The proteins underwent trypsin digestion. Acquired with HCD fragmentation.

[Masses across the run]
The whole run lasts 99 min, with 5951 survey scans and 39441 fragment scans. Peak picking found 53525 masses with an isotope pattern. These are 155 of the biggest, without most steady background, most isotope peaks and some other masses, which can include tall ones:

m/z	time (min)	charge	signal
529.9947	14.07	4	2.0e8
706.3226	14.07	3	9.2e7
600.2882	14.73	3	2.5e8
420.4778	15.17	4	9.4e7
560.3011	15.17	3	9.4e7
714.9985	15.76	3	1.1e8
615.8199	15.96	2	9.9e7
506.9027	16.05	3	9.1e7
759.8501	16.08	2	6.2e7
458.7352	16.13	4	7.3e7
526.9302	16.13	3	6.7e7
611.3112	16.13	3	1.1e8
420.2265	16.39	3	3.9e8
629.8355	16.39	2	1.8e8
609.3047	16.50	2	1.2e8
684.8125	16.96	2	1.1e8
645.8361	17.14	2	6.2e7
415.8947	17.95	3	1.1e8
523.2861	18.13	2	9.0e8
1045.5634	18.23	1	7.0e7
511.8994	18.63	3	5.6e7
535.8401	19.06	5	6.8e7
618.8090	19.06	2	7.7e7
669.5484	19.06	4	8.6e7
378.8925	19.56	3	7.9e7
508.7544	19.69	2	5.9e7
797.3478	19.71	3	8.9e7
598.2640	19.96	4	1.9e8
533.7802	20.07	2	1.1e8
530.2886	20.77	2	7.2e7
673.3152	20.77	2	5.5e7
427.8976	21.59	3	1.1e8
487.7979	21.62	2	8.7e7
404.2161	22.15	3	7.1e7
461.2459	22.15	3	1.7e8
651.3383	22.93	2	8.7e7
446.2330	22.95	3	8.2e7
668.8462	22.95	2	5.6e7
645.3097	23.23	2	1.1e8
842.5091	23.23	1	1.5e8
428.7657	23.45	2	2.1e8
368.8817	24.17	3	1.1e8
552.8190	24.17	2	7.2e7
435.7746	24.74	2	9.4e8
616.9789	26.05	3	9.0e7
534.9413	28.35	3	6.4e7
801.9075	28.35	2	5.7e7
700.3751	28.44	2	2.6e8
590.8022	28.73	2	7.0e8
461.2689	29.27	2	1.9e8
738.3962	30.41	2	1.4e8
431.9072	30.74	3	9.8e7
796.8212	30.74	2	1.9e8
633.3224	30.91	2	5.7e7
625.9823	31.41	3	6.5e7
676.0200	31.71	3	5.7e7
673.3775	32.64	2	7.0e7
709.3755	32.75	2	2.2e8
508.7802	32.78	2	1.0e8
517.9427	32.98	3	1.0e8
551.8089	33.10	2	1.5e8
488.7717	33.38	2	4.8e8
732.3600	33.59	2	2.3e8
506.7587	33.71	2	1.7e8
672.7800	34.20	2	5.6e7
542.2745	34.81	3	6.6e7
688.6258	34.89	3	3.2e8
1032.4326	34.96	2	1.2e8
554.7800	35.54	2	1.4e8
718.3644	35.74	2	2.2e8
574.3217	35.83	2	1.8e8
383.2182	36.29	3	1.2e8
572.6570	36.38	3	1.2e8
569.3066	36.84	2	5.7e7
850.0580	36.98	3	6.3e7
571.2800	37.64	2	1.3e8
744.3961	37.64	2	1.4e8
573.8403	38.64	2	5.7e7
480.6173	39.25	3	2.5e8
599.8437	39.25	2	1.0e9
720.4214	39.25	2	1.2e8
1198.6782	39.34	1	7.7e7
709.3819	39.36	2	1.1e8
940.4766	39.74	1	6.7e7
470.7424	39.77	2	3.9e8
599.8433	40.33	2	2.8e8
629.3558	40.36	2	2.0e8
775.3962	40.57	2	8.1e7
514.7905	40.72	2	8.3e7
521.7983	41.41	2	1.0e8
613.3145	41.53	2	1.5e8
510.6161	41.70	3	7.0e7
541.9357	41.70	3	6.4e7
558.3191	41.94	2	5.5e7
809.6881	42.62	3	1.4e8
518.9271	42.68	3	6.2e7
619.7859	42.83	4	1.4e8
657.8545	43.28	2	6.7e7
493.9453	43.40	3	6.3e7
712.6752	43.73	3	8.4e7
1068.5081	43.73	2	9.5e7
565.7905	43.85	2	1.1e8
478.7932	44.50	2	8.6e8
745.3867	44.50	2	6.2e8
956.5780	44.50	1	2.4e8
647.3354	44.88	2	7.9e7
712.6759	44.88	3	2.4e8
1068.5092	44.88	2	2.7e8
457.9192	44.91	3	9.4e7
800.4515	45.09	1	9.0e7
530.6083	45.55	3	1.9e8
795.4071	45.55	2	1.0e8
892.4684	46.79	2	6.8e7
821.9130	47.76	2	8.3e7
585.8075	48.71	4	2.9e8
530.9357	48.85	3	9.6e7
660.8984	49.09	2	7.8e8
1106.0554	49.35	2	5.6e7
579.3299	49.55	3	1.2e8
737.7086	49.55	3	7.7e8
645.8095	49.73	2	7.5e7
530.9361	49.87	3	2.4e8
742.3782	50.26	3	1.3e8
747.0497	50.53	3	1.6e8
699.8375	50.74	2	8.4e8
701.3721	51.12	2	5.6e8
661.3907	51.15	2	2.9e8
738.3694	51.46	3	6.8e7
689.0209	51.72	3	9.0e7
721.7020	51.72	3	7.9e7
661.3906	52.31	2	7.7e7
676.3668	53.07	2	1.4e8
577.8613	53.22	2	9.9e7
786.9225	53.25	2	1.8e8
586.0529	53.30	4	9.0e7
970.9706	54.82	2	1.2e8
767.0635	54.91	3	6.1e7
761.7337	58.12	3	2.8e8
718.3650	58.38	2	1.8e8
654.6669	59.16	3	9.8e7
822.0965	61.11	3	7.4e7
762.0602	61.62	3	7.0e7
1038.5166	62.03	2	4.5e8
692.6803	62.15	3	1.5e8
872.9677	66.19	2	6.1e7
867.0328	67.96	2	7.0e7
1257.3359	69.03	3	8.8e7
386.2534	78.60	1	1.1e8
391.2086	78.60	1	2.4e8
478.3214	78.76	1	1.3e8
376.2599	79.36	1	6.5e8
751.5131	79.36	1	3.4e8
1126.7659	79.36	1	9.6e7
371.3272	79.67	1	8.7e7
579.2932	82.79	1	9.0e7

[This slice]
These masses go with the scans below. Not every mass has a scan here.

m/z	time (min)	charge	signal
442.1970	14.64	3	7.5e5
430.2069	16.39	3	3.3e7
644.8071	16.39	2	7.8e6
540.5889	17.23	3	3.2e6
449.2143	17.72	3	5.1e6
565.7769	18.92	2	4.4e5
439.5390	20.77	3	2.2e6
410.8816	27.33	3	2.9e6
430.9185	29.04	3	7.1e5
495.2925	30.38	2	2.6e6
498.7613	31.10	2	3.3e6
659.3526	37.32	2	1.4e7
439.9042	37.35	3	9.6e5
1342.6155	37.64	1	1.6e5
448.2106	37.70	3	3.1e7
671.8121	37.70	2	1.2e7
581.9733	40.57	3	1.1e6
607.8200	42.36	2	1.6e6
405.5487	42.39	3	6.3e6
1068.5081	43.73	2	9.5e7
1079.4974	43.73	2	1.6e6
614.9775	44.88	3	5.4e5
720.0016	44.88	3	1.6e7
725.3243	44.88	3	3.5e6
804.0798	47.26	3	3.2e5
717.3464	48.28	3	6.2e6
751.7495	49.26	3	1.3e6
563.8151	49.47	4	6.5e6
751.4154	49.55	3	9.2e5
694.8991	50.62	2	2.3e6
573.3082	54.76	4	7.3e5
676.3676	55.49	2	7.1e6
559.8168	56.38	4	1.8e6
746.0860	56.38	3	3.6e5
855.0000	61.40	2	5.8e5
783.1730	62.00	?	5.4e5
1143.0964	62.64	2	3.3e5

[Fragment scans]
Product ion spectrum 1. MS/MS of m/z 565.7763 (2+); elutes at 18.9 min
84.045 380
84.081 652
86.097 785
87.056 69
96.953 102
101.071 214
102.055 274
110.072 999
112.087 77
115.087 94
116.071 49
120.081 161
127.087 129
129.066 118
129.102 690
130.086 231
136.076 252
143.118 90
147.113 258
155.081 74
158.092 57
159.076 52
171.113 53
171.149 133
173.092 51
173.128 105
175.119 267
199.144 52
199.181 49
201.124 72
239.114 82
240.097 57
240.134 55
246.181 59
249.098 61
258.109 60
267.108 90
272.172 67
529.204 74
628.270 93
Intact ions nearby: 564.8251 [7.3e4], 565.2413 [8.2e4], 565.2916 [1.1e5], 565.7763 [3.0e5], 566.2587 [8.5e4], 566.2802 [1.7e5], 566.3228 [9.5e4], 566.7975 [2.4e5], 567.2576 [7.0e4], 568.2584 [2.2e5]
Assigned peaks:
- imm(E-H2O), 84.05
- imm(K-NH3), 84.08
- imm(Q), 101.07
- imm(E), 102.06
- imm(H), 110.07
- imm(F), 120.08
- y1-H2O, 129.10
- y1-NH3, 130.09
- y1, 147.11
- a2, 239.11
- y2, 246.18
- b2-H2O, 249.10
- b2, 267.11
- b4, 529.20
- b5, 628.27
Match: HEDFVEQVK [confident, 99%]

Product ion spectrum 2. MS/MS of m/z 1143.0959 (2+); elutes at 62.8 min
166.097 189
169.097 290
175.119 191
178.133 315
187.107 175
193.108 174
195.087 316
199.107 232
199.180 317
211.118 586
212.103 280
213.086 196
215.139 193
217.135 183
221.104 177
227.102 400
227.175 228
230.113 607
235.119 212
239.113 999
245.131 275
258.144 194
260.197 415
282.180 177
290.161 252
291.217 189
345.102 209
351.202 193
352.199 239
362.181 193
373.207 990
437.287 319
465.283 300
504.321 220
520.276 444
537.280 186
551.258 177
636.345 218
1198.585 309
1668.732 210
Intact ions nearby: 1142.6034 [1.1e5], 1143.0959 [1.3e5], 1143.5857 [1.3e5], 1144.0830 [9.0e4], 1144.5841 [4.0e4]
Assigned peaks:
- a2, 211.12
- b2-H2O, 221.10
- b2, 239.11
- y2-H2O, 258.14
- PAI internal, 282.18
- b3, 352.20
- y3, 373.21
- y4, 520.28
- b5, 537.28
- b6, 636.35
- b11, 1198.59
Match: HTLANVGDLNYPAISVVFPEK via the M+1 peak [likely, 70%] or HTLANVGDLN[Deamidated]YPAISVVFPEK [unlikely, 20%] or something unlisted [unlikely, 10%]

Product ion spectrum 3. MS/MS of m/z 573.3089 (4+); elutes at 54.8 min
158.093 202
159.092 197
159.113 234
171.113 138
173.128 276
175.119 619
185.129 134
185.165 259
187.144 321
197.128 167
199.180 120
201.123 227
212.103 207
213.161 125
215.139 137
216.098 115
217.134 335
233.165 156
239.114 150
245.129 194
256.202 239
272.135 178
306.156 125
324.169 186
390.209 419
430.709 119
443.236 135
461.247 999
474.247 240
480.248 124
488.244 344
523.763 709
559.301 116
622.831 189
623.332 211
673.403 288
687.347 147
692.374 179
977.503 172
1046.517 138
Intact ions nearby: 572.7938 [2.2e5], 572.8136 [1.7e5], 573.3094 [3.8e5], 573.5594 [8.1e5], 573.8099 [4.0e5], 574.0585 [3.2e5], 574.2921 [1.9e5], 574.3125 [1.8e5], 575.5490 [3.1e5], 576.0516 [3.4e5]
Assigned peaks:
- y1-NH3, 158.09
- imm(W), 159.09
- a2, 159.11
- AV internal, 171.11
- y1, 175.12
- IA internal, 185.13
- VI-CO internal, 185.17
- VI internal, 213.16
- NT internal, 216.10
- PF-CO internal, 217.13
- TH internal, 239.11
- PF internal, 245.13
- y2-NH3, 272.14
- b3-H2O, 306.16
- b3, 324.17
- y3, 390.21
- y4-H2O, 443.24
- y4, 461.25
- b8²⁺, 488.24
- b9²⁺, 523.76
- b11²⁺, 622.83
- b5, 623.33
- y6, 673.40
- b12²⁺, 687.35
- b9, 1046.52
Match: VSHWLNTHAVVEPFVIATNR [confident, 99%]

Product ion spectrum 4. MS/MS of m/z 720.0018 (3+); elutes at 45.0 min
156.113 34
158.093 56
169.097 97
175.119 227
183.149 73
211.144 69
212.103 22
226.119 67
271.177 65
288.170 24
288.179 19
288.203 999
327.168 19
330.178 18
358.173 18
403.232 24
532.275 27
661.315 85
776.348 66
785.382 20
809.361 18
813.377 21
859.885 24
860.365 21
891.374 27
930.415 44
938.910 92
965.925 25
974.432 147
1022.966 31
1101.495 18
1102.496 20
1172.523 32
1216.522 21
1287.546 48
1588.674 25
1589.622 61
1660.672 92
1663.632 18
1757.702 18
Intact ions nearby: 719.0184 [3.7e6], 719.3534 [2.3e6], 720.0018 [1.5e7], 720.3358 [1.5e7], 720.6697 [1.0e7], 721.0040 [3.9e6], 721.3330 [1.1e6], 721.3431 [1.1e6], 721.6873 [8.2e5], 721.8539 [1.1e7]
Assigned peaks: none made
Match: no peptide assigned

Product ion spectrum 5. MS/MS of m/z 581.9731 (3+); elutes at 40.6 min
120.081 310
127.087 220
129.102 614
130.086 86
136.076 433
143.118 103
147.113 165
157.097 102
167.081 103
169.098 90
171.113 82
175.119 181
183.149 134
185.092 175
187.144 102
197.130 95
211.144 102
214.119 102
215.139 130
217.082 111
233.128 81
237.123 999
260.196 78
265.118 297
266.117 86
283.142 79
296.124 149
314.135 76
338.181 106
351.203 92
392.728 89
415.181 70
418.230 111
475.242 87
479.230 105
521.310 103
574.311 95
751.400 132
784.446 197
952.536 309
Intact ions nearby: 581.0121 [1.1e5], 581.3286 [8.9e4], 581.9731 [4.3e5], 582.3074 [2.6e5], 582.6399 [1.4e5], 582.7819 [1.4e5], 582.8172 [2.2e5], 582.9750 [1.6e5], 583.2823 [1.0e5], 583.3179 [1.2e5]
Assigned peaks:
- imm(Y), 136.08
- PS-CO internal, 157.10
- PS-H2O internal, 167.08
- PA internal, 169.10
- y1, 175.12
- LP-CO internal, 183.15
- PS internal, 185.09
- LP internal, 211.14
- SE internal, 217.08
- a2, 237.12
- b2, 265.12
- PSE-H2O internal, 296.12
- PSE internal, 314.14
- y2, 338.18
- y6²⁺, 392.73
- PSET internal, 415.18
- y3, 475.24
- y4, 574.31
- y6, 784.45
- y8, 952.54
Match: TYLPSETPAPLVHYR [confident, 99%]

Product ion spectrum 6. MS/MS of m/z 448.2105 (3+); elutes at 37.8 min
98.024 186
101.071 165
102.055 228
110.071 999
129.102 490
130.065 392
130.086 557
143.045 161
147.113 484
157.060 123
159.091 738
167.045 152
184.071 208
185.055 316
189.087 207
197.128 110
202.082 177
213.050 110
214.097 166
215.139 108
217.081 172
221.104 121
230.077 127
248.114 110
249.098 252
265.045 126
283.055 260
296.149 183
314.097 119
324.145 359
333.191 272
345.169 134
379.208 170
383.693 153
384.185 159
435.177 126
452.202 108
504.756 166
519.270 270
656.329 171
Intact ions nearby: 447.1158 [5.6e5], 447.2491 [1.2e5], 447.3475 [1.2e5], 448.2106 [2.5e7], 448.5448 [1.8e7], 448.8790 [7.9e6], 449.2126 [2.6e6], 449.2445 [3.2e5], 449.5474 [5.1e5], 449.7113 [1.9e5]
Assigned peaks:
- imm(Q), 101.07
- imm(E), 102.06
- imm(H), 110.07
- y1-H2O, 129.10
- y1-NH3, 130.09
- y1, 147.11
- imm(W), 159.09
- SE-CO internal, 189.09
- a2, 202.08
- b2-NH3, 213.05
- SE internal, 217.08
- b2, 230.08
- HW-CO internal, 296.15
- HW internal, 324.15
- y2, 333.19
- LQH internal, 379.21
- y5-NH3²⁺, 384.19
- QHW internal, 452.20
- y7-H2O²⁺, 504.76
- y3, 519.27
- y4, 656.33
Match: NDSELQHWWK [confident, 99%]

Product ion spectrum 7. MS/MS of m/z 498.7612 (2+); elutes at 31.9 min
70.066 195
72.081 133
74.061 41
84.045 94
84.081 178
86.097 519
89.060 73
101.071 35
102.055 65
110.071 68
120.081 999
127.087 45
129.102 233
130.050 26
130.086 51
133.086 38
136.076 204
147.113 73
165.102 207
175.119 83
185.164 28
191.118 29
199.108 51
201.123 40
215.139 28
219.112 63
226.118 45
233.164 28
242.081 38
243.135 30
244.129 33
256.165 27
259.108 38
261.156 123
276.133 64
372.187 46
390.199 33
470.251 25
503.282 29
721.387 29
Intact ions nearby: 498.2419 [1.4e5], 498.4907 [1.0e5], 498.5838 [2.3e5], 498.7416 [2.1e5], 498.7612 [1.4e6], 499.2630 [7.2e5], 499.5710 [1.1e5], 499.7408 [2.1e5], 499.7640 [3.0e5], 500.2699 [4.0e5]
Assigned peaks:
- imm(E-H2O), 84.05
- imm(K-NH3), 84.08
- imm(L/I), 86.10
- imm(Q), 101.07
- imm(E), 102.06
- imm(F), 120.08
- y1-H2O, 129.10
- y1-NH3, 130.09
- y1, 147.11
- AF-CO internal, 191.12
- LE-CO internal, 215.14
- AF internal, 219.11
- LE internal, 243.14
- y2-NH3, 244.13
- b2-NH3, 259.11
- y2, 261.16
- b2, 276.13
- y3-H2O, 372.19
- y3, 390.20
- y4, 503.28
- y6, 721.39
Match: FQAFLENK [confident, 99%]

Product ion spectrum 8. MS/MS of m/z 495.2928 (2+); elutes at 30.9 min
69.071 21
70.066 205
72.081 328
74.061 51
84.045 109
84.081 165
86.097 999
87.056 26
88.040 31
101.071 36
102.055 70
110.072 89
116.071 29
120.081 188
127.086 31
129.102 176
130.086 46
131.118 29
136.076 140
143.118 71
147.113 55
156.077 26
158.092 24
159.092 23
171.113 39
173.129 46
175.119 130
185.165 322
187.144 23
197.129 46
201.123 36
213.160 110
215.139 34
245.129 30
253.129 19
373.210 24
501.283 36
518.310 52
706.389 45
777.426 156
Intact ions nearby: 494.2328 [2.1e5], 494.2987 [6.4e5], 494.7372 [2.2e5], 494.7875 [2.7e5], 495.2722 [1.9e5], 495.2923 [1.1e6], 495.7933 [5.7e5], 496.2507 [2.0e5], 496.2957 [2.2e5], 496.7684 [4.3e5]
Assigned peaks:
- imm(P), 70.07
- imm(V), 72.08
- imm(T), 74.06
- imm(L/I), 86.10
- imm(F), 120.08
- VA-CO internal, 143.12
- y1-NH3, 158.09
- VA internal, 171.11
- y1, 175.12
- a2, 185.17
- b2, 213.16
- PF internal, 245.13
- y4-NH3, 501.28
- y4, 518.31
- y6, 706.39
- y7, 777.43
Match: LVASTPFVR [confident, 99%]

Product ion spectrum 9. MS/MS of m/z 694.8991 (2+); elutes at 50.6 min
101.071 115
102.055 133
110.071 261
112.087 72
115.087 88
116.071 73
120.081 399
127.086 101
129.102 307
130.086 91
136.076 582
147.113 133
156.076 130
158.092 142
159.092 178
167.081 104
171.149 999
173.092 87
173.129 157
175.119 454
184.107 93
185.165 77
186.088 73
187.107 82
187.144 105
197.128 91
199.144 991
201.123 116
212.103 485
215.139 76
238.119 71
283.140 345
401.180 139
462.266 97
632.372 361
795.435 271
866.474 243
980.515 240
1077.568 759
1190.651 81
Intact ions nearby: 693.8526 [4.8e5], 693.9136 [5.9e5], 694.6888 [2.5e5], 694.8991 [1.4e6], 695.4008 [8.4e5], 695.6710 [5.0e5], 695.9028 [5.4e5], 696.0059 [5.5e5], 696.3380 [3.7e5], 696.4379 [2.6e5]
Assigned peaks:
- imm(R-NH3), 112.09
- imm(Y), 136.08
- y1-NH3, 158.09
- a2, 171.15
- LS-CO internal, 173.13
- y1, 175.12
- PN-CO internal, 184.11
- NA internal, 186.09
- b2, 199.14
- LS internal, 201.12
- PN internal, 212.10
- PNA internal, 283.14
- y4, 462.27
- y6, 632.37
- y7, 795.44
- y8, 866.47
- y9, 980.52
- y10, 1077.57
- y11, 1190.65
Match: VVIPNAYGLSSLR [confident, 99%]

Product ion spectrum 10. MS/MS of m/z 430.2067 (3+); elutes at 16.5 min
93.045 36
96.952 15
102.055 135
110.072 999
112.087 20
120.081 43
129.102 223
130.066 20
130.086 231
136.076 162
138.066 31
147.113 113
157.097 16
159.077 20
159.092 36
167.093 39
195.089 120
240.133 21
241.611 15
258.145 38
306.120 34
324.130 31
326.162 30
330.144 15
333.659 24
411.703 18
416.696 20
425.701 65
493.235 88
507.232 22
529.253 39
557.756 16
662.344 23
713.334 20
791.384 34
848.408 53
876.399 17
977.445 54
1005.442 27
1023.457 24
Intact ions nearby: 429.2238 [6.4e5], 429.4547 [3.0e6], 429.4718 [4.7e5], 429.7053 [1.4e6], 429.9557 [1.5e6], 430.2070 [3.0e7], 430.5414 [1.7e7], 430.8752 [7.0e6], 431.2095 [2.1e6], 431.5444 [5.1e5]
Assigned peaks:
- imm(E), 102.06
- imm(H), 110.07
- imm(R-NH3), 112.09
- y1-H2O, 129.10
- y2-NH3²⁺, 130.07
- y1-NH3, 130.09
- imm(Y), 136.08
- y1, 147.11
- imm(W), 159.09
- a2, 167.09
- b2, 195.09
- y2-H2O, 258.15
- b3-H2O, 306.12
- b3, 324.13
- b5²⁺, 333.66
- b7-H2O²⁺, 416.70
- b7²⁺, 425.70
- b8²⁺, 507.23
- GEWR internal, 529.25
Match: HGEWRPSYEK [confident, 99%]

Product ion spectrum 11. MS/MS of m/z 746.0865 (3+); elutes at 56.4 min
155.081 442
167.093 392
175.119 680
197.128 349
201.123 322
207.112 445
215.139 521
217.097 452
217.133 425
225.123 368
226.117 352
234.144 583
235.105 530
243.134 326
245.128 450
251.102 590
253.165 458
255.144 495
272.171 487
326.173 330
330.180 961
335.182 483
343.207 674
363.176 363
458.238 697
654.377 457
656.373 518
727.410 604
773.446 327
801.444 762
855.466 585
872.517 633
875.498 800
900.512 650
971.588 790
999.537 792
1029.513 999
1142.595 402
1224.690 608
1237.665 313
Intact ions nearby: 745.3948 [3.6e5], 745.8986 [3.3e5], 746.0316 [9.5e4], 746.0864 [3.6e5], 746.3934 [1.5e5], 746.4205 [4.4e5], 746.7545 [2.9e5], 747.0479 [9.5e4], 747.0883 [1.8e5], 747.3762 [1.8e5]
Assigned peaks:
- b3-H2O²⁺, 175.12
- y4-NH3²⁺, 201.12
- PAG internal, 226.12
- y2, 234.14
- b2-NH3, 253.17
- PAGH internal, 363.18
- PFVN internal, 458.24
- b6, 654.38
- a7, 773.45
- b7, 801.44
- a8, 872.52
- y8, 875.50
- b8, 900.51
- b12, 1224.69
- y12, 1237.67
Match: LRPGVMFVVPAGHPFVNIASK [probable, 90%]

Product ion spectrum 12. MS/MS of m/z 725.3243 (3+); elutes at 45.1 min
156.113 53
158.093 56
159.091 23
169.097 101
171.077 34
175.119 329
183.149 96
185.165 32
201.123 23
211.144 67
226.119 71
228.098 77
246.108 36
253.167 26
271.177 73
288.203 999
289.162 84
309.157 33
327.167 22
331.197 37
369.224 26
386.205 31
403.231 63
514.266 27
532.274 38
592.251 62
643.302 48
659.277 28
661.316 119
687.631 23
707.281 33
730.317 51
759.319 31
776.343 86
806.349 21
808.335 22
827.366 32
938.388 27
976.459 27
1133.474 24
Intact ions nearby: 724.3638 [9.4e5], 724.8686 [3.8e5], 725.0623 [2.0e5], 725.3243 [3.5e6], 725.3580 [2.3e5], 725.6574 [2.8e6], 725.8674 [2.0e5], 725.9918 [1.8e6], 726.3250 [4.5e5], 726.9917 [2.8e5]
Assigned peaks:
- y1-NH3, 158.09
- PA internal, 169.10
- y1, 175.12
- a2, 183.15
- b2, 211.14
- PAG internal, 226.12
- y2-NH3, 271.18
- y2, 288.20
- PAGT internal, 327.17
- y3-NH3, 386.21
- y3, 403.23
- y4-H2O, 514.27
- y4, 532.27
- y5-H2O, 643.30
- y5, 661.32
- y18³⁺, 687.63
- y6-NH3, 759.32
- y6, 776.34
- y13-H2O²⁺, 808.34
- y16-NH3²⁺, 938.39
Match: IPAGTTSYLVNQDDEEDLR plus a calcium ion in place of two protons (+37.947 Da), site not determined [unlikely, 20%] or LPAGTTSYLVNQDDEEDLR with a calcium ion in place of two protons (+37.947 Da) (unlocalised) [unlikely, 20%] or something unlisted [possible, 60%]

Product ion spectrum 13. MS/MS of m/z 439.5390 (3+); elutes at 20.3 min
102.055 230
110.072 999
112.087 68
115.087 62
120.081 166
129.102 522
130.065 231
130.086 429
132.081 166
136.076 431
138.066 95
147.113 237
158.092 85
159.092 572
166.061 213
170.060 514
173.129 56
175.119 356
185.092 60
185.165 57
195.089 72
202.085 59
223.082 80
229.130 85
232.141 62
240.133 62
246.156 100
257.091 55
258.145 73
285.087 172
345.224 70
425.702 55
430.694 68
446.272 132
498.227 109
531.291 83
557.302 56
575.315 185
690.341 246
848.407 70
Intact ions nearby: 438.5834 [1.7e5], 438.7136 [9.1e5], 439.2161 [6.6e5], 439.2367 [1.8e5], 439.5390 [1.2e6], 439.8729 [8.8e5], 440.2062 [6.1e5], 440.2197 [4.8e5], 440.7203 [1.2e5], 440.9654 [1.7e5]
Assigned peaks:
- imm(E), 102.06
- imm(H), 110.07
- imm(R-NH3), 112.09
- y1-H2O, 129.10
- y1-NH3, 130.09
- imm(Y), 136.08
- a1, 138.07
- y1, 147.11
- imm(W), 159.09
- b1, 166.06
- PS internal, 185.09
- a2, 195.09
- b2, 223.08
- y2-H2O, 258.15
- b7-H2O²⁺, 430.69
Match: [Formyl]-HGEWRPSYEK [unlikely, 30%] or something unlisted [likely, 70%]

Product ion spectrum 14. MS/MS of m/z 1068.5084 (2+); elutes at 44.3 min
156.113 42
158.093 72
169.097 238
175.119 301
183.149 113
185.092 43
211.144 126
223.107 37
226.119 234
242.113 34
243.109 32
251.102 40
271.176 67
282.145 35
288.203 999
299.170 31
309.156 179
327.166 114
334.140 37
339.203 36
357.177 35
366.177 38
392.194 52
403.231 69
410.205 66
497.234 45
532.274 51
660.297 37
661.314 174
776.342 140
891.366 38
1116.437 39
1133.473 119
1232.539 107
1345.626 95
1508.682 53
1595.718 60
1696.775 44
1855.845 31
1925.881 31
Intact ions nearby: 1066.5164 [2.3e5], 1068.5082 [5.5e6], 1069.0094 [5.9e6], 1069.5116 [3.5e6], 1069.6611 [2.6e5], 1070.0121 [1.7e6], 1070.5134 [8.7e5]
Assigned peaks:
- y1-NH3, 158.09
- PA internal, 169.10
- y1, 175.12
- a2, 183.15
- b2, 211.14
- SY-CO internal, 223.11
- PAG internal, 226.12
- NQ internal, 243.11
- SY internal, 251.10
- y2-NH3, 271.18
- y2, 288.20
- PAGT internal, 327.17
- b4, 339.20
- y3, 403.23
- y4, 532.27
- y5, 661.31
- y6, 776.34
- y7, 891.37
- y9-NH3, 1116.44
- y9, 1133.47
- y10, 1232.54
- y11, 1345.63
- y12, 1508.68
- y13, 1595.72
- y14, 1696.78
- y17, 1925.88
Match: IPAGTTSYLVNQDDEEDLR [possible, 50%] or LPAGTTSYLVNQDDEEDLR [possible, 50%]

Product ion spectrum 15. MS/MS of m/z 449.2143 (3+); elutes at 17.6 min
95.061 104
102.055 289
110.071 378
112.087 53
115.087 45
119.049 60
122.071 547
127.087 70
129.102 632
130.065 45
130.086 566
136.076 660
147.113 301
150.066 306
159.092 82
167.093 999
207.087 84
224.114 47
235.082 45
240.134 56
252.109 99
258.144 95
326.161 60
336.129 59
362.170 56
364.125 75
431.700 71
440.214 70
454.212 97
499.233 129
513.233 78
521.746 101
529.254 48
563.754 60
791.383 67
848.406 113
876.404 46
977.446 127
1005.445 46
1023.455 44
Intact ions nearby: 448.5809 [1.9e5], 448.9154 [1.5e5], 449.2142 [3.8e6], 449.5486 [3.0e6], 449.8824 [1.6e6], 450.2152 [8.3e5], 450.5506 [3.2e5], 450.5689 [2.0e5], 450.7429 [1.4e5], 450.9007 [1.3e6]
Assigned peaks:
- imm(E), 102.06
- imm(H), 110.07
- imm(R-NH3), 112.09
- y1-H2O, 129.10
- y2-NH3²⁺, 130.07
- y1-NH3, 130.09
- imm(Y), 136.08
- y1, 147.11
- imm(W), 159.09
- a1, 167.09
- a2, 224.11
- b2, 252.11
- y2-H2O, 258.14
- b5²⁺, 362.17
- b7²⁺, 454.21
- GEWR internal, 529.25
Match: H[Carbamidomethyl]GEWRPSYEK [unlikely, 25%] or [Carbamidomethyl]-HGEWRPSYEK [unlikely, 10%] or something unlisted [likely, 65%]

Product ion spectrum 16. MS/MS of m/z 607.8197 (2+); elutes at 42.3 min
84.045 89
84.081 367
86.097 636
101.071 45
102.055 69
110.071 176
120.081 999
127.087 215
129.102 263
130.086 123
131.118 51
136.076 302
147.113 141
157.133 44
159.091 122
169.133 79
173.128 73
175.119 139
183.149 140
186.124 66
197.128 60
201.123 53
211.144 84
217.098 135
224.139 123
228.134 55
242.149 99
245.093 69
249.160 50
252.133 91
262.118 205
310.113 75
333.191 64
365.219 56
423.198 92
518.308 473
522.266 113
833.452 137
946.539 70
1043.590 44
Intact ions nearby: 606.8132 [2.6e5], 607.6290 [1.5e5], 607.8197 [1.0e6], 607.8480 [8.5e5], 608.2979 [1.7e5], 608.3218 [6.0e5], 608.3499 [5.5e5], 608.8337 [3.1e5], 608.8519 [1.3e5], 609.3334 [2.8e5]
Assigned peaks:
- imm(K-NH3), 84.08
- imm(L/I), 86.10
- imm(H), 110.07
- imm(F), 120.08
- y1-H2O, 129.10
- y1-NH3, 130.09
- y1, 147.11
- imm(W), 159.09
- b2-NH3, 245.09
- b2, 262.12
- GDH internal, 310.11
- y2, 333.19
- GDHL internal, 423.20
Match: FNVGDHLVWK [probable, 90%]

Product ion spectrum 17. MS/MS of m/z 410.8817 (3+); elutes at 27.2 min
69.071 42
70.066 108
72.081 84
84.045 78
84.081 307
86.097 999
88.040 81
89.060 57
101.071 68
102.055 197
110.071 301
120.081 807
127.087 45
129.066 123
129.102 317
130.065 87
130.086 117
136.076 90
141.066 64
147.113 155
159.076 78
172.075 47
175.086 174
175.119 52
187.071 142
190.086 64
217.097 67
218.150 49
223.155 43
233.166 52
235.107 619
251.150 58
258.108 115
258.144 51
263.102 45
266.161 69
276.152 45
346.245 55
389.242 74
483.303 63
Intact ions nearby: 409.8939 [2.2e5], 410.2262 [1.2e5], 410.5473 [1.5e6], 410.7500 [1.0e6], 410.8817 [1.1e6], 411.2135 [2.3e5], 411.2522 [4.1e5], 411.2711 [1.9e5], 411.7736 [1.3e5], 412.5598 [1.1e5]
Assigned peaks:
- imm(P), 70.07
- imm(V), 72.08
- imm(K-NH3), 84.08
- imm(L/I), 86.10
- a1, 88.04
- imm(H), 110.07
- y1-H2O, 129.10
- y1-NH3, 130.09
- imm(Y), 136.08
- y1, 147.11
- y2, 218.15
- y3, 346.25
- y4, 483.30
Match: DVYC[Carbamidomethyl]PIHKAK [probable, 90%]

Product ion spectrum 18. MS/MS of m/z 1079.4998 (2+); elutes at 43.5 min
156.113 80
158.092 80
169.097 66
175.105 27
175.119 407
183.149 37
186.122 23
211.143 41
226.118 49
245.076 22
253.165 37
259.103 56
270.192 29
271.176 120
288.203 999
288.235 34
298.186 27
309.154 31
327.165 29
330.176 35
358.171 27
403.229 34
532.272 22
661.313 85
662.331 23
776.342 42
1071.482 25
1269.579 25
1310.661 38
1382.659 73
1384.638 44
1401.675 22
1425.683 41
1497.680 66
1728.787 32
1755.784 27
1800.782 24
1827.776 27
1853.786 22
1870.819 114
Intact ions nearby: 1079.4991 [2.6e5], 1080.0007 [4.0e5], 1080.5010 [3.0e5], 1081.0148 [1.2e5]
Assigned peaks:
- y1-NH3, 158.09
- PA internal, 169.10
- y1, 175.12
- a2, 183.15
- b2, 211.14
- PAG internal, 226.12
- DE internal, 245.08
- y2-H2O, 270.19
- y2-NH3, 271.18
- y2, 288.20
- PAGT internal, 327.17
- y3, 403.23
- y4, 532.27
- y5, 661.31
- y6, 776.34
- b13, 1382.66
- b14, 1497.68
- b16, 1755.78
- b17-NH3, 1853.79
Match: IPAGTTSYLVNQDDEEDLR with a sodium ion in place of a proton (+21.982 Da); the site is not settled [unlikely, 20%] or LPAGTTSYLVNQDDEEDLR + a sodium ion in place of a proton (+21.982 Da) (site open) [unlikely, 20%] or something unlisted [possible, 60%]

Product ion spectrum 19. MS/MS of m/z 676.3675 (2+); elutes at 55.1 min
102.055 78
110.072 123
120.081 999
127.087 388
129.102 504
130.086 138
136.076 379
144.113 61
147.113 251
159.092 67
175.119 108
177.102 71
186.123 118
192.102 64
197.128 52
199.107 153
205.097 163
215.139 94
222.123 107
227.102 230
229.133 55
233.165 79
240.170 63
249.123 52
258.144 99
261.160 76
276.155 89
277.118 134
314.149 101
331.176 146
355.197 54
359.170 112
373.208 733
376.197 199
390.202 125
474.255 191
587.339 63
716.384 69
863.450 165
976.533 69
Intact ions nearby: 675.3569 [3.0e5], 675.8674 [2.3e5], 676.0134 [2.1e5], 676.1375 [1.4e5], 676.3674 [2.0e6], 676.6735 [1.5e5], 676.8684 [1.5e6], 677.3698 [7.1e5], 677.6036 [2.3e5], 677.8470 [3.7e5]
Assigned peaks:
- imm(E), 102.06
- imm(Y), 136.08
- y1, 175.12
Match: YTDAELLLLSGR via the M+1 peak [unlikely, 30%] or TLKSQM[Oxidation]GTLVEK via the M+1 peak [unlikely, 10%] or something unlisted [possible, 60%]

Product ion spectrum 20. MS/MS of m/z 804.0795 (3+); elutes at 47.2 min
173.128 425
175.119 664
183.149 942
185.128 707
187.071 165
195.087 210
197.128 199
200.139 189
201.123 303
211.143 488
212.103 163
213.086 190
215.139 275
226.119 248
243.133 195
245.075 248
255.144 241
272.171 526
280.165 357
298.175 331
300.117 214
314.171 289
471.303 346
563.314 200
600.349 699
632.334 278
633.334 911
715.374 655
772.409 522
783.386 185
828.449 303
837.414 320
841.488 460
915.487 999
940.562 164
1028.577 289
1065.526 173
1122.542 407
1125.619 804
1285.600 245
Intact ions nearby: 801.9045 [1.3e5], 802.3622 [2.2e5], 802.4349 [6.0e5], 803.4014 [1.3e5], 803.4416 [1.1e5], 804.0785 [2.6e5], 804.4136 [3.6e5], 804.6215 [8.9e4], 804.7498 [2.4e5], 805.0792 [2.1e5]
Assigned peaks:
- LS-CO internal, 173.13
- y1, 175.12
- PL-CO internal, 183.15
- b2, 185.13
- HG internal, 195.09
- AK internal, 200.14
- LS internal, 201.12
- PL internal, 211.14
- IE-CO internal, 215.14
- IE internal, 243.13
- DE internal, 245.08
- y2-NH3, 255.14
- y2, 272.17
- PLS-H2O internal, 280.17
- PLS internal, 298.18
- b3, 314.17
- y4, 471.30
- y10²⁺, 563.31
- y5, 600.35
- y6, 715.37
- y7, 828.45
- b8, 837.41
- y8, 915.49
- y9, 1028.58
- b10, 1065.53
- b11, 1122.54
- y10, 1125.62
- b12, 1285.60
Match: AIELHGSELDGYPLSIDEAKPR [confident, 99%]

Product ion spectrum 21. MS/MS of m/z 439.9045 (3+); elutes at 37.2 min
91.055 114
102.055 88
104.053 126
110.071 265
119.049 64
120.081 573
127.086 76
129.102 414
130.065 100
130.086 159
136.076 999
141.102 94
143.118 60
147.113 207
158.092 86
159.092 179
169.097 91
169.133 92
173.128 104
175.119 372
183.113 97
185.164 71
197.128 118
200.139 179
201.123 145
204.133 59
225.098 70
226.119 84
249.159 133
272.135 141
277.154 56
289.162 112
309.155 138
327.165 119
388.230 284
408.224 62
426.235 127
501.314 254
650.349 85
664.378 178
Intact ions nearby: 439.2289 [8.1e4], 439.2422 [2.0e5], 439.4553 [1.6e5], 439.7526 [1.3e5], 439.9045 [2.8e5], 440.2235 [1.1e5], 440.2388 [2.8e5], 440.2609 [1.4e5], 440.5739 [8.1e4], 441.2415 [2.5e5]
Assigned peaks:
- imm(M), 104.05
- imm(Y), 136.08
- PA-CO internal, 141.10
- y1-NH3, 158.09
- PA internal, 169.10
- a2, 169.13
- y1, 175.12
- b2, 197.13
- PAG internal, 226.12
- YL-CO internal, 249.16
- y2-NH3, 272.14
- YL internal, 277.15
- y2, 289.16
- PAGT internal, 327.17
- y3, 388.23
- b5-H2O, 408.22
- b5, 426.24
- y4, 501.31
- y5, 664.38
Match: VPAGTPMYLVNR [confident, 99%]

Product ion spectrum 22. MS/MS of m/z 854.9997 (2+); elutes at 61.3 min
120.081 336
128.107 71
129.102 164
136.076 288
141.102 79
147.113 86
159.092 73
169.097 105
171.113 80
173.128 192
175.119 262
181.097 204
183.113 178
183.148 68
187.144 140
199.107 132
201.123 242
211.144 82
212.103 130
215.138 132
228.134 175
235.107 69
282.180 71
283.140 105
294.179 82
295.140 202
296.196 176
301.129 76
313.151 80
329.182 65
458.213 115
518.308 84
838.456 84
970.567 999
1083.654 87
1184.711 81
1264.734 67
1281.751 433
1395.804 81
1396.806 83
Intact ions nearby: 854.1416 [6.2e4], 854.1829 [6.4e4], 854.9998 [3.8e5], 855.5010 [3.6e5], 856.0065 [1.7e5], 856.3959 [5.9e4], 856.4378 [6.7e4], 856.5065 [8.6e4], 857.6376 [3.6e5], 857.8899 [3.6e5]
Assigned peaks:
- PA-CO internal, 141.10
- PA internal, 169.10
- PT-CO internal, 171.11
- a2, 173.13
- y1, 175.12
- PT-H2O internal, 181.10
- b2-H2O, 183.11
- IP-CO internal, 183.15
- TI-CO internal, 187.14
- PT internal, 199.11
- b2, 201.12
- IP internal, 211.14
- NP internal, 212.10
- TI internal, 215.14
- IN internal, 228.13
- IPA internal, 282.18
- PAN internal, 283.14
- NPT-H2O internal, 295.14
- b3-H2O, 296.20
- NPT internal, 313.15
- TIN internal, 329.18
- y9, 970.57
- y10, 1083.65
- y12-NH3, 1264.73
- y12, 1281.75
- y13, 1395.80
- y13 iso1, 1396.81
Match: VTINPTIPANLLTSVR [probable, 90%]

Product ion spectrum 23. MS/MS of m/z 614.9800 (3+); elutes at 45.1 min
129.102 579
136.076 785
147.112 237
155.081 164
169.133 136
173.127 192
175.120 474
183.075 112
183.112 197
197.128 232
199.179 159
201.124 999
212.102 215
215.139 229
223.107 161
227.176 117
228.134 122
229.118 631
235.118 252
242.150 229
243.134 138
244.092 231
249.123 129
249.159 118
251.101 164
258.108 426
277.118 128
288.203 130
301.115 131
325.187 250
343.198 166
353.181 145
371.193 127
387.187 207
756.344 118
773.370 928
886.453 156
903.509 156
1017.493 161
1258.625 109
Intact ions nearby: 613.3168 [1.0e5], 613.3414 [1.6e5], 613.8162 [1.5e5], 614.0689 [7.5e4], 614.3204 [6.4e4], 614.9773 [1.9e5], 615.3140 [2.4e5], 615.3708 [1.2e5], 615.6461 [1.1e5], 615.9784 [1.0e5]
Assigned peaks:
- imm(Y), 136.08
- y1, 175.12
- a2, 201.12
- EI-CO internal, 215.14
- IN internal, 228.13
- b2, 229.12
- PH internal, 235.12
- GAL internal, 242.15
- EI internal, 243.13
- NE internal, 244.09
- EGA internal, 258.11
- NEG internal, 301.12
- EGAL internal, 371.19
- y6²⁺, 387.19
- y6-NH3, 756.34
- y6, 773.37
- y7, 886.45
- y8, 1017.49
- y11, 1258.63
Match: VEINEGALMLPHYNSR [probable, 90%]

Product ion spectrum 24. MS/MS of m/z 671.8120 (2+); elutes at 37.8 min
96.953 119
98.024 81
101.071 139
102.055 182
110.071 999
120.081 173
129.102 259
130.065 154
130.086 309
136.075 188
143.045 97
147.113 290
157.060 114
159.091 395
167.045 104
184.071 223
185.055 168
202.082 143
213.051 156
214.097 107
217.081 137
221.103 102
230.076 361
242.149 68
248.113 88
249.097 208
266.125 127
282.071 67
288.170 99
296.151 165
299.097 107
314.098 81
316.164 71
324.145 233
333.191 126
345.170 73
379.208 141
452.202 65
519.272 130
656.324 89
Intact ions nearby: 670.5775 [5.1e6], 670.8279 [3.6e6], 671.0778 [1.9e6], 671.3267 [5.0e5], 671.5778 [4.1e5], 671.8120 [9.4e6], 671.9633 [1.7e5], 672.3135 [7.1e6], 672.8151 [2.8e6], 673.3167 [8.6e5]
The same neutral mass as scan 6, at another charge and at about the same time. The peaks in common include that scan's b2, y1, y2, y3 and y4.
Assigned peaks:
- imm(Q), 101.07
- imm(E), 102.06
- imm(H), 110.07
- y1-H2O, 129.10
- y1-NH3, 130.09
- y1, 147.11
- imm(W), 159.09
- a2, 202.08
- b2-NH3, 213.05
- SE internal, 217.08
- b2, 230.08
- LQ internal, 242.15
- QH internal, 266.13
- HW-CO internal, 296.15
- b3-H2O, 299.10
- y2-NH3, 316.16
- HW internal, 324.15
- y2, 333.19
- LQH internal, 379.21
- QHW internal, 452.20
- y3, 519.27
- y4, 656.32
Match: NDSELQHWWK [confident, 99%]

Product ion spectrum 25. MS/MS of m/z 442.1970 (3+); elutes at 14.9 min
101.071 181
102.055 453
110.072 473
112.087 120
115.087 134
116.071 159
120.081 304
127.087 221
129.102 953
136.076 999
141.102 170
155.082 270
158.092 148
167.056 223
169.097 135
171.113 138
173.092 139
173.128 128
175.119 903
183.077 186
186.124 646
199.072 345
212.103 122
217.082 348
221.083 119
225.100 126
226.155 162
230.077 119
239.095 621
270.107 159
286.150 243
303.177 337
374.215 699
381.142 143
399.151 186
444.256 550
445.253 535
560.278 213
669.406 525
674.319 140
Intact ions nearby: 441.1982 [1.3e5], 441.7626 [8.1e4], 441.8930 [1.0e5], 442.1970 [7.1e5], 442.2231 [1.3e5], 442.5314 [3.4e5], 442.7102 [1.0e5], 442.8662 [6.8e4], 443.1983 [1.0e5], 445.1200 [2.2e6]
Assigned peaks:
- imm(Q), 101.07
- a1, 102.06
- imm(R-NH3), 112.09
- imm(Y), 136.08
- y1-NH3, 158.09
- a2, 173.09
- y1, 175.12
- b2-H2O, 183.08
- SE-H2O internal, 199.07
- SE internal, 217.08
- ND internal, 230.08
- b3-H2O, 270.11
- y2-NH3, 286.15
- y2, 303.18
- y3, 374.22
- b4-H2O, 399.15
- y4, 445.25
- y5, 560.28
- y6, 674.32
Match: EASEYANDAAQR [confident, 99%]

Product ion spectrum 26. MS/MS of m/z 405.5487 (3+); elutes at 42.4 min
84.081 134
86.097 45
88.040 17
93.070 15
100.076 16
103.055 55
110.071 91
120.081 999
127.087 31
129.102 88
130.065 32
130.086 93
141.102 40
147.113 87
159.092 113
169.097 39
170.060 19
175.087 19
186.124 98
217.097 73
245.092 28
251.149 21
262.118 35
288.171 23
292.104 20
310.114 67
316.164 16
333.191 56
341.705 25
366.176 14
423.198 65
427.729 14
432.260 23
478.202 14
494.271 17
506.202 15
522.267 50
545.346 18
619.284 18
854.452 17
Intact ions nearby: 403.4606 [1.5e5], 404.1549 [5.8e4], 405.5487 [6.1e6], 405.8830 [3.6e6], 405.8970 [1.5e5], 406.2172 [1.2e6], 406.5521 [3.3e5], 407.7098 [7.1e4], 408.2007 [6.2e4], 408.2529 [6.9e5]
Same neutral mass as scan 16, at another charge and at about the same time. Shared peaks include that scan's b2, y1 and y2.
Assigned peaks:
- imm(K-NH3), 84.08
- imm(L/I), 86.10
- imm(D), 88.04
- imm(H), 110.07
- imm(F), 120.08
- y1-H2O, 129.10
- y1-NH3, 130.09
- y1, 147.11
- imm(W), 159.09
- b2-NH3, 245.09
- HL internal, 251.15
- b2, 262.12
- GDH internal, 310.11
- y2-NH3, 316.16
- y2, 333.19
- y5²⁺, 341.71
- DHL internal, 366.18
- GDHL internal, 423.20
- y7²⁺, 427.73
- y3, 432.26
- y4, 545.35
- y7, 854.45
Match: FNVGDHLVWK [confident, 99%]

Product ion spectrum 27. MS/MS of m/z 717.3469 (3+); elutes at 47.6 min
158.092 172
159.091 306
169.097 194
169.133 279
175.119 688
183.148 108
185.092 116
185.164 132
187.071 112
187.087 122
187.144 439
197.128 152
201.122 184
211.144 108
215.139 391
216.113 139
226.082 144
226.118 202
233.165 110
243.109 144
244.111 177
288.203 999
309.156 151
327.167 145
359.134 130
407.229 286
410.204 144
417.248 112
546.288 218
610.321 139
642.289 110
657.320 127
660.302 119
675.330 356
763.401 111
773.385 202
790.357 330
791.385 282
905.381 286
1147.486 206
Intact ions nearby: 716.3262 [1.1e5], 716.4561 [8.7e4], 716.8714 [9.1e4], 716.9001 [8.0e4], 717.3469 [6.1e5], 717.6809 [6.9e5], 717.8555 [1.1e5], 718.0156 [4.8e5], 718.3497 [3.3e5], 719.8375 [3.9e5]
Assigned peaks: none made
Match: not identified

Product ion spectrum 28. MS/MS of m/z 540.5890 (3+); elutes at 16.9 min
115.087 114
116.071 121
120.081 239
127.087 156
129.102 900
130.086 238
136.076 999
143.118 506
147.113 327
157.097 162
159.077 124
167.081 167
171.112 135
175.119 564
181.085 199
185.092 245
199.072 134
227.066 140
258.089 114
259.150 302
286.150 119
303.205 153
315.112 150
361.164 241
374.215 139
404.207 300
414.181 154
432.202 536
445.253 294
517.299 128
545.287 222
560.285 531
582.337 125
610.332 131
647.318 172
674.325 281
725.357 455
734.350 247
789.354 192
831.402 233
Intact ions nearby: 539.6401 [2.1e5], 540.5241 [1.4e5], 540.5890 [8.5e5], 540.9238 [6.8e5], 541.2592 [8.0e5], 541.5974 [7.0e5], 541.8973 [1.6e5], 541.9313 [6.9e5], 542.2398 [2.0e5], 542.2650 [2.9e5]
Assigned peaks:
- y1-H2O, 129.10
- y1-NH3, 130.09
- y1, 147.11
- b3²⁺, 181.09
- y3, 303.21
- PC[Carbamidomethyl]G internal, 315.11
- b3, 361.16
- a4, 404.21
- PC[Carbamidomethyl]GV internal, 414.18
- b4, 432.20
- b5, 545.29
- y5, 560.29
- b6-CH4SO, 610.33
- y6, 647.32
- b6, 674.33
- b7-CH4SO, 725.36
- y7, 734.35
- b7, 789.35
- y8, 831.40
Match: RGM[Oxidation]AIEDPSSPC[Carbamidomethyl]GVK [confident, 99%]

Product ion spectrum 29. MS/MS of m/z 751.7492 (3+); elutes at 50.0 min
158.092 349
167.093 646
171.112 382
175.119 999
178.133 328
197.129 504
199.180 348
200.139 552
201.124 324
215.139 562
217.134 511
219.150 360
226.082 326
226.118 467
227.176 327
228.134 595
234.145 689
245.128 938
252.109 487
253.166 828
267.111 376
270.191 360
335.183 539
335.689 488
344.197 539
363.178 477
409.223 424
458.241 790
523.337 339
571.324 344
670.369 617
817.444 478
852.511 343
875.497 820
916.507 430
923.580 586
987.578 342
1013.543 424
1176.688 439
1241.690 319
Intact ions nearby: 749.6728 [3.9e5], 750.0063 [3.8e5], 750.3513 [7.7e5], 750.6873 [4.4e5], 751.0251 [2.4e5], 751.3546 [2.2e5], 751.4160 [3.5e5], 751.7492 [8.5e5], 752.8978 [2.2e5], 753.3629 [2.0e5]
Assigned peaks:
- b3-H2O²⁺, 175.12
- y4-NH3²⁺, 201.12
- PAG internal, 226.12
- y2, 234.15
- b2-NH3, 253.17
- b2, 270.19
- b6²⁺, 335.69
- PFV internal, 344.20
- PAGH internal, 363.18
- b7²⁺, 409.22
- PFVN internal, 458.24
- b5, 523.34
- PFVNI internal, 571.32
- b6, 670.37
- b7, 817.44
- b8-CH4SO, 852.51
- y8, 875.50
- b8, 916.51
- b12-CH4SO, 1176.69
Match: LRPGVM[Oxidation]FVVPAGHPFVNIASK via the M+1 peak [possible, 50%] or something unlisted [possible, 50%]

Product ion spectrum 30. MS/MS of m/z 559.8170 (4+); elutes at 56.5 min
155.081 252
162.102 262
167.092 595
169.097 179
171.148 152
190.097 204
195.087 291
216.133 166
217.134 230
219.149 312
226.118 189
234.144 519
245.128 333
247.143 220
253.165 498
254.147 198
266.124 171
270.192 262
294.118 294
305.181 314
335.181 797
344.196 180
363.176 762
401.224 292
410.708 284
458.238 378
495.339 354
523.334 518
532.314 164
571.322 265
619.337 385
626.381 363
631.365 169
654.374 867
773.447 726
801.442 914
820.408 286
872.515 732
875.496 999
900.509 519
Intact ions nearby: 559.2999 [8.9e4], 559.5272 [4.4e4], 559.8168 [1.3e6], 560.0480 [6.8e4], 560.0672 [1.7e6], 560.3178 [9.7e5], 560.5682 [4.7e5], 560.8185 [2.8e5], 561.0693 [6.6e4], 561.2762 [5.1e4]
The same neutral mass as scan 11, in a different charge state and at about the same time. Recurring here: scan 11's b6, b7, b8, y2 and y8.
Assigned peaks:
- PG internal, 155.08
- GH-CO internal, 167.09
- PA internal, 169.10
- GH internal, 195.09
- y2-H2O, 216.13
- PF-CO internal, 217.13
- FV-CO internal, 219.15
- PAG internal, 226.12
- y2, 234.14
- PF internal, 245.13
- FV internal, 247.14
- b2-NH3, 253.17
- PGV internal, 254.15
- AGH internal, 266.12
- b2, 270.19
- y3, 305.18
- PFV internal, 344.20
- PAGH internal, 363.18
- b7²⁺, 401.22
- PFVN internal, 458.24
- a5, 495.34
- b5, 523.33
- PFVNI internal, 571.32
- y12²⁺, 619.34
- a6, 626.38
- b6, 654.37
- a7, 773.45
- b7, 801.44
- a8, 872.52
- y8, 875.50
- b8, 900.51
Match: LRPGVMFVVPAGHPFVNIASK [confident, 99%]

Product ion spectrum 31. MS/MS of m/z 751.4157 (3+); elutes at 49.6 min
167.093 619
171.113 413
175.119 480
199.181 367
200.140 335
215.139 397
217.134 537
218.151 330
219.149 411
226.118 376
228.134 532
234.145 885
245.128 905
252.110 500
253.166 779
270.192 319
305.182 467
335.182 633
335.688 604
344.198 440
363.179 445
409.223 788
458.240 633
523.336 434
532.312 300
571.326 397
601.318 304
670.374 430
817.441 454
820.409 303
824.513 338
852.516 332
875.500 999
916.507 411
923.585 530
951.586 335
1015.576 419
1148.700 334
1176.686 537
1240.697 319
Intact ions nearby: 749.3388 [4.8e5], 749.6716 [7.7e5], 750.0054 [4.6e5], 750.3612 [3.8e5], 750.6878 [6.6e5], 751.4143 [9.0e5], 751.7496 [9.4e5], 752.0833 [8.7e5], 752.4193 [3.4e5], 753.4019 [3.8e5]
Relative to scan 30, this peptide measures about 15.99 Da heavier. Shared peaks include scan 30's b2, b5, y2, y3 and y8. Moved by the same mass, divided by the ion's charge: that scan's b6 to 670.37, b7 to 817.44, b7²⁺ to 409.22, b8 to 916.51.
Assigned peaks:
- b3-H2O²⁺, 175.12
- NI-CO internal, 200.14
- PF-CO internal, 217.13
- PAG internal, 226.12
- NI internal, 228.13
- y2, 234.15
- PF internal, 245.13
- b2-NH3, 253.17
- b2, 270.19
- y3, 305.18
- b6²⁺, 335.69
- PFV internal, 344.20
- PAGH internal, 363.18
- b7²⁺, 409.22
- PFVN internal, 458.24
- b5, 523.34
- y5, 532.31
- PFVNI internal, 571.33
- b6, 670.37
- b7, 817.44
- b8-CH4SO, 852.52
- y8, 875.50
- b8, 916.51
- b9, 1015.58
- b12-CH4SO, 1176.69
- b12, 1240.70
Match: LRPGVM[Oxidation]FVVPAGHPFVNIASK [confident, 99%]

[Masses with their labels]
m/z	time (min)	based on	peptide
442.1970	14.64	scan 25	EASEYANDAAQR
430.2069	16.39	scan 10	HGEWRPSYEK
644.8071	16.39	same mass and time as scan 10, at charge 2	HGEWRPSYEK
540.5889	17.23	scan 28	RGM[Oxidation]AIEDPSSPC[Carbamidomethyl]GVK
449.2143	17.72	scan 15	H[Carbamidomethyl]GEWRPSYEK (only a guess)
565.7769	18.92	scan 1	HEDFVEQVK
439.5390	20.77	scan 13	[Formyl]-HGEWRPSYEK (only a guess)
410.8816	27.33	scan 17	DVYC[Carbamidomethyl]PIHKAK
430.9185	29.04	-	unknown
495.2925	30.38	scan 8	LVASTPFVR
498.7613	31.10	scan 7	FQAFLENK
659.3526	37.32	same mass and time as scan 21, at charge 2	VPAGTPMYLVNR
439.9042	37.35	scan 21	VPAGTPMYLVNR
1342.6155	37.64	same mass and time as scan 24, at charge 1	NDSELQHWWK
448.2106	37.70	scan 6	NDSELQHWWK
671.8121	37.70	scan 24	NDSELQHWWK
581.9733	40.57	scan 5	TYLPSETPAPLVHYR
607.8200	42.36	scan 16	FNVGDHLVWK
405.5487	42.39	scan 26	FNVGDHLVWK
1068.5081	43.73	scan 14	IPAGTTSYLVNQDDEEDLR (I or L uncertain)
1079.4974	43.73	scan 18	IPAGTTSYLVNQDDEEDLR with a sodium ion in place of a proton (+21.982 Da); the site is not settled (only a guess)
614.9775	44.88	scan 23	VEINEGALMLPHYNSR
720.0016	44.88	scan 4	unknown
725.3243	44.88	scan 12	IPAGTTSYLVNQDDEEDLR with a calcium ion in place of two protons (+37.947 Da) (unlocalised) (only a guess)
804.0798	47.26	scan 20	AIELHGSELDGYPLSIDEAKPR
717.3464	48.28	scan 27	unknown
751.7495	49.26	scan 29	LRPGVM[Oxidation]FVVPAGHPFVNIASK via the M+1 peak (uncertain)
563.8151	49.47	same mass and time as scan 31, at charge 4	LRPGVM[Oxidation]FVVPAGHPFVNIASK
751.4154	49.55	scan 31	LRPGVM[Oxidation]FVVPAGHPFVNIASK
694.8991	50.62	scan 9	VVIPNAYGLSSLR
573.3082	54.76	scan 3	VSHWLNTHAVVEPFVIATNR
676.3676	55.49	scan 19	YTDAELLLLSGR via the M+1 peak (only a guess)
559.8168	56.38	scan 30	LRPGVMFVVPAGHPFVNIASK
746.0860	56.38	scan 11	LRPGVMFVVPAGHPFVNIASK
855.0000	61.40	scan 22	VTINPTIPANLLTSVR
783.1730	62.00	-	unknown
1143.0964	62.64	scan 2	HTLANVGDLNYPAISVVFPEK via the M+1 peak (uncertain)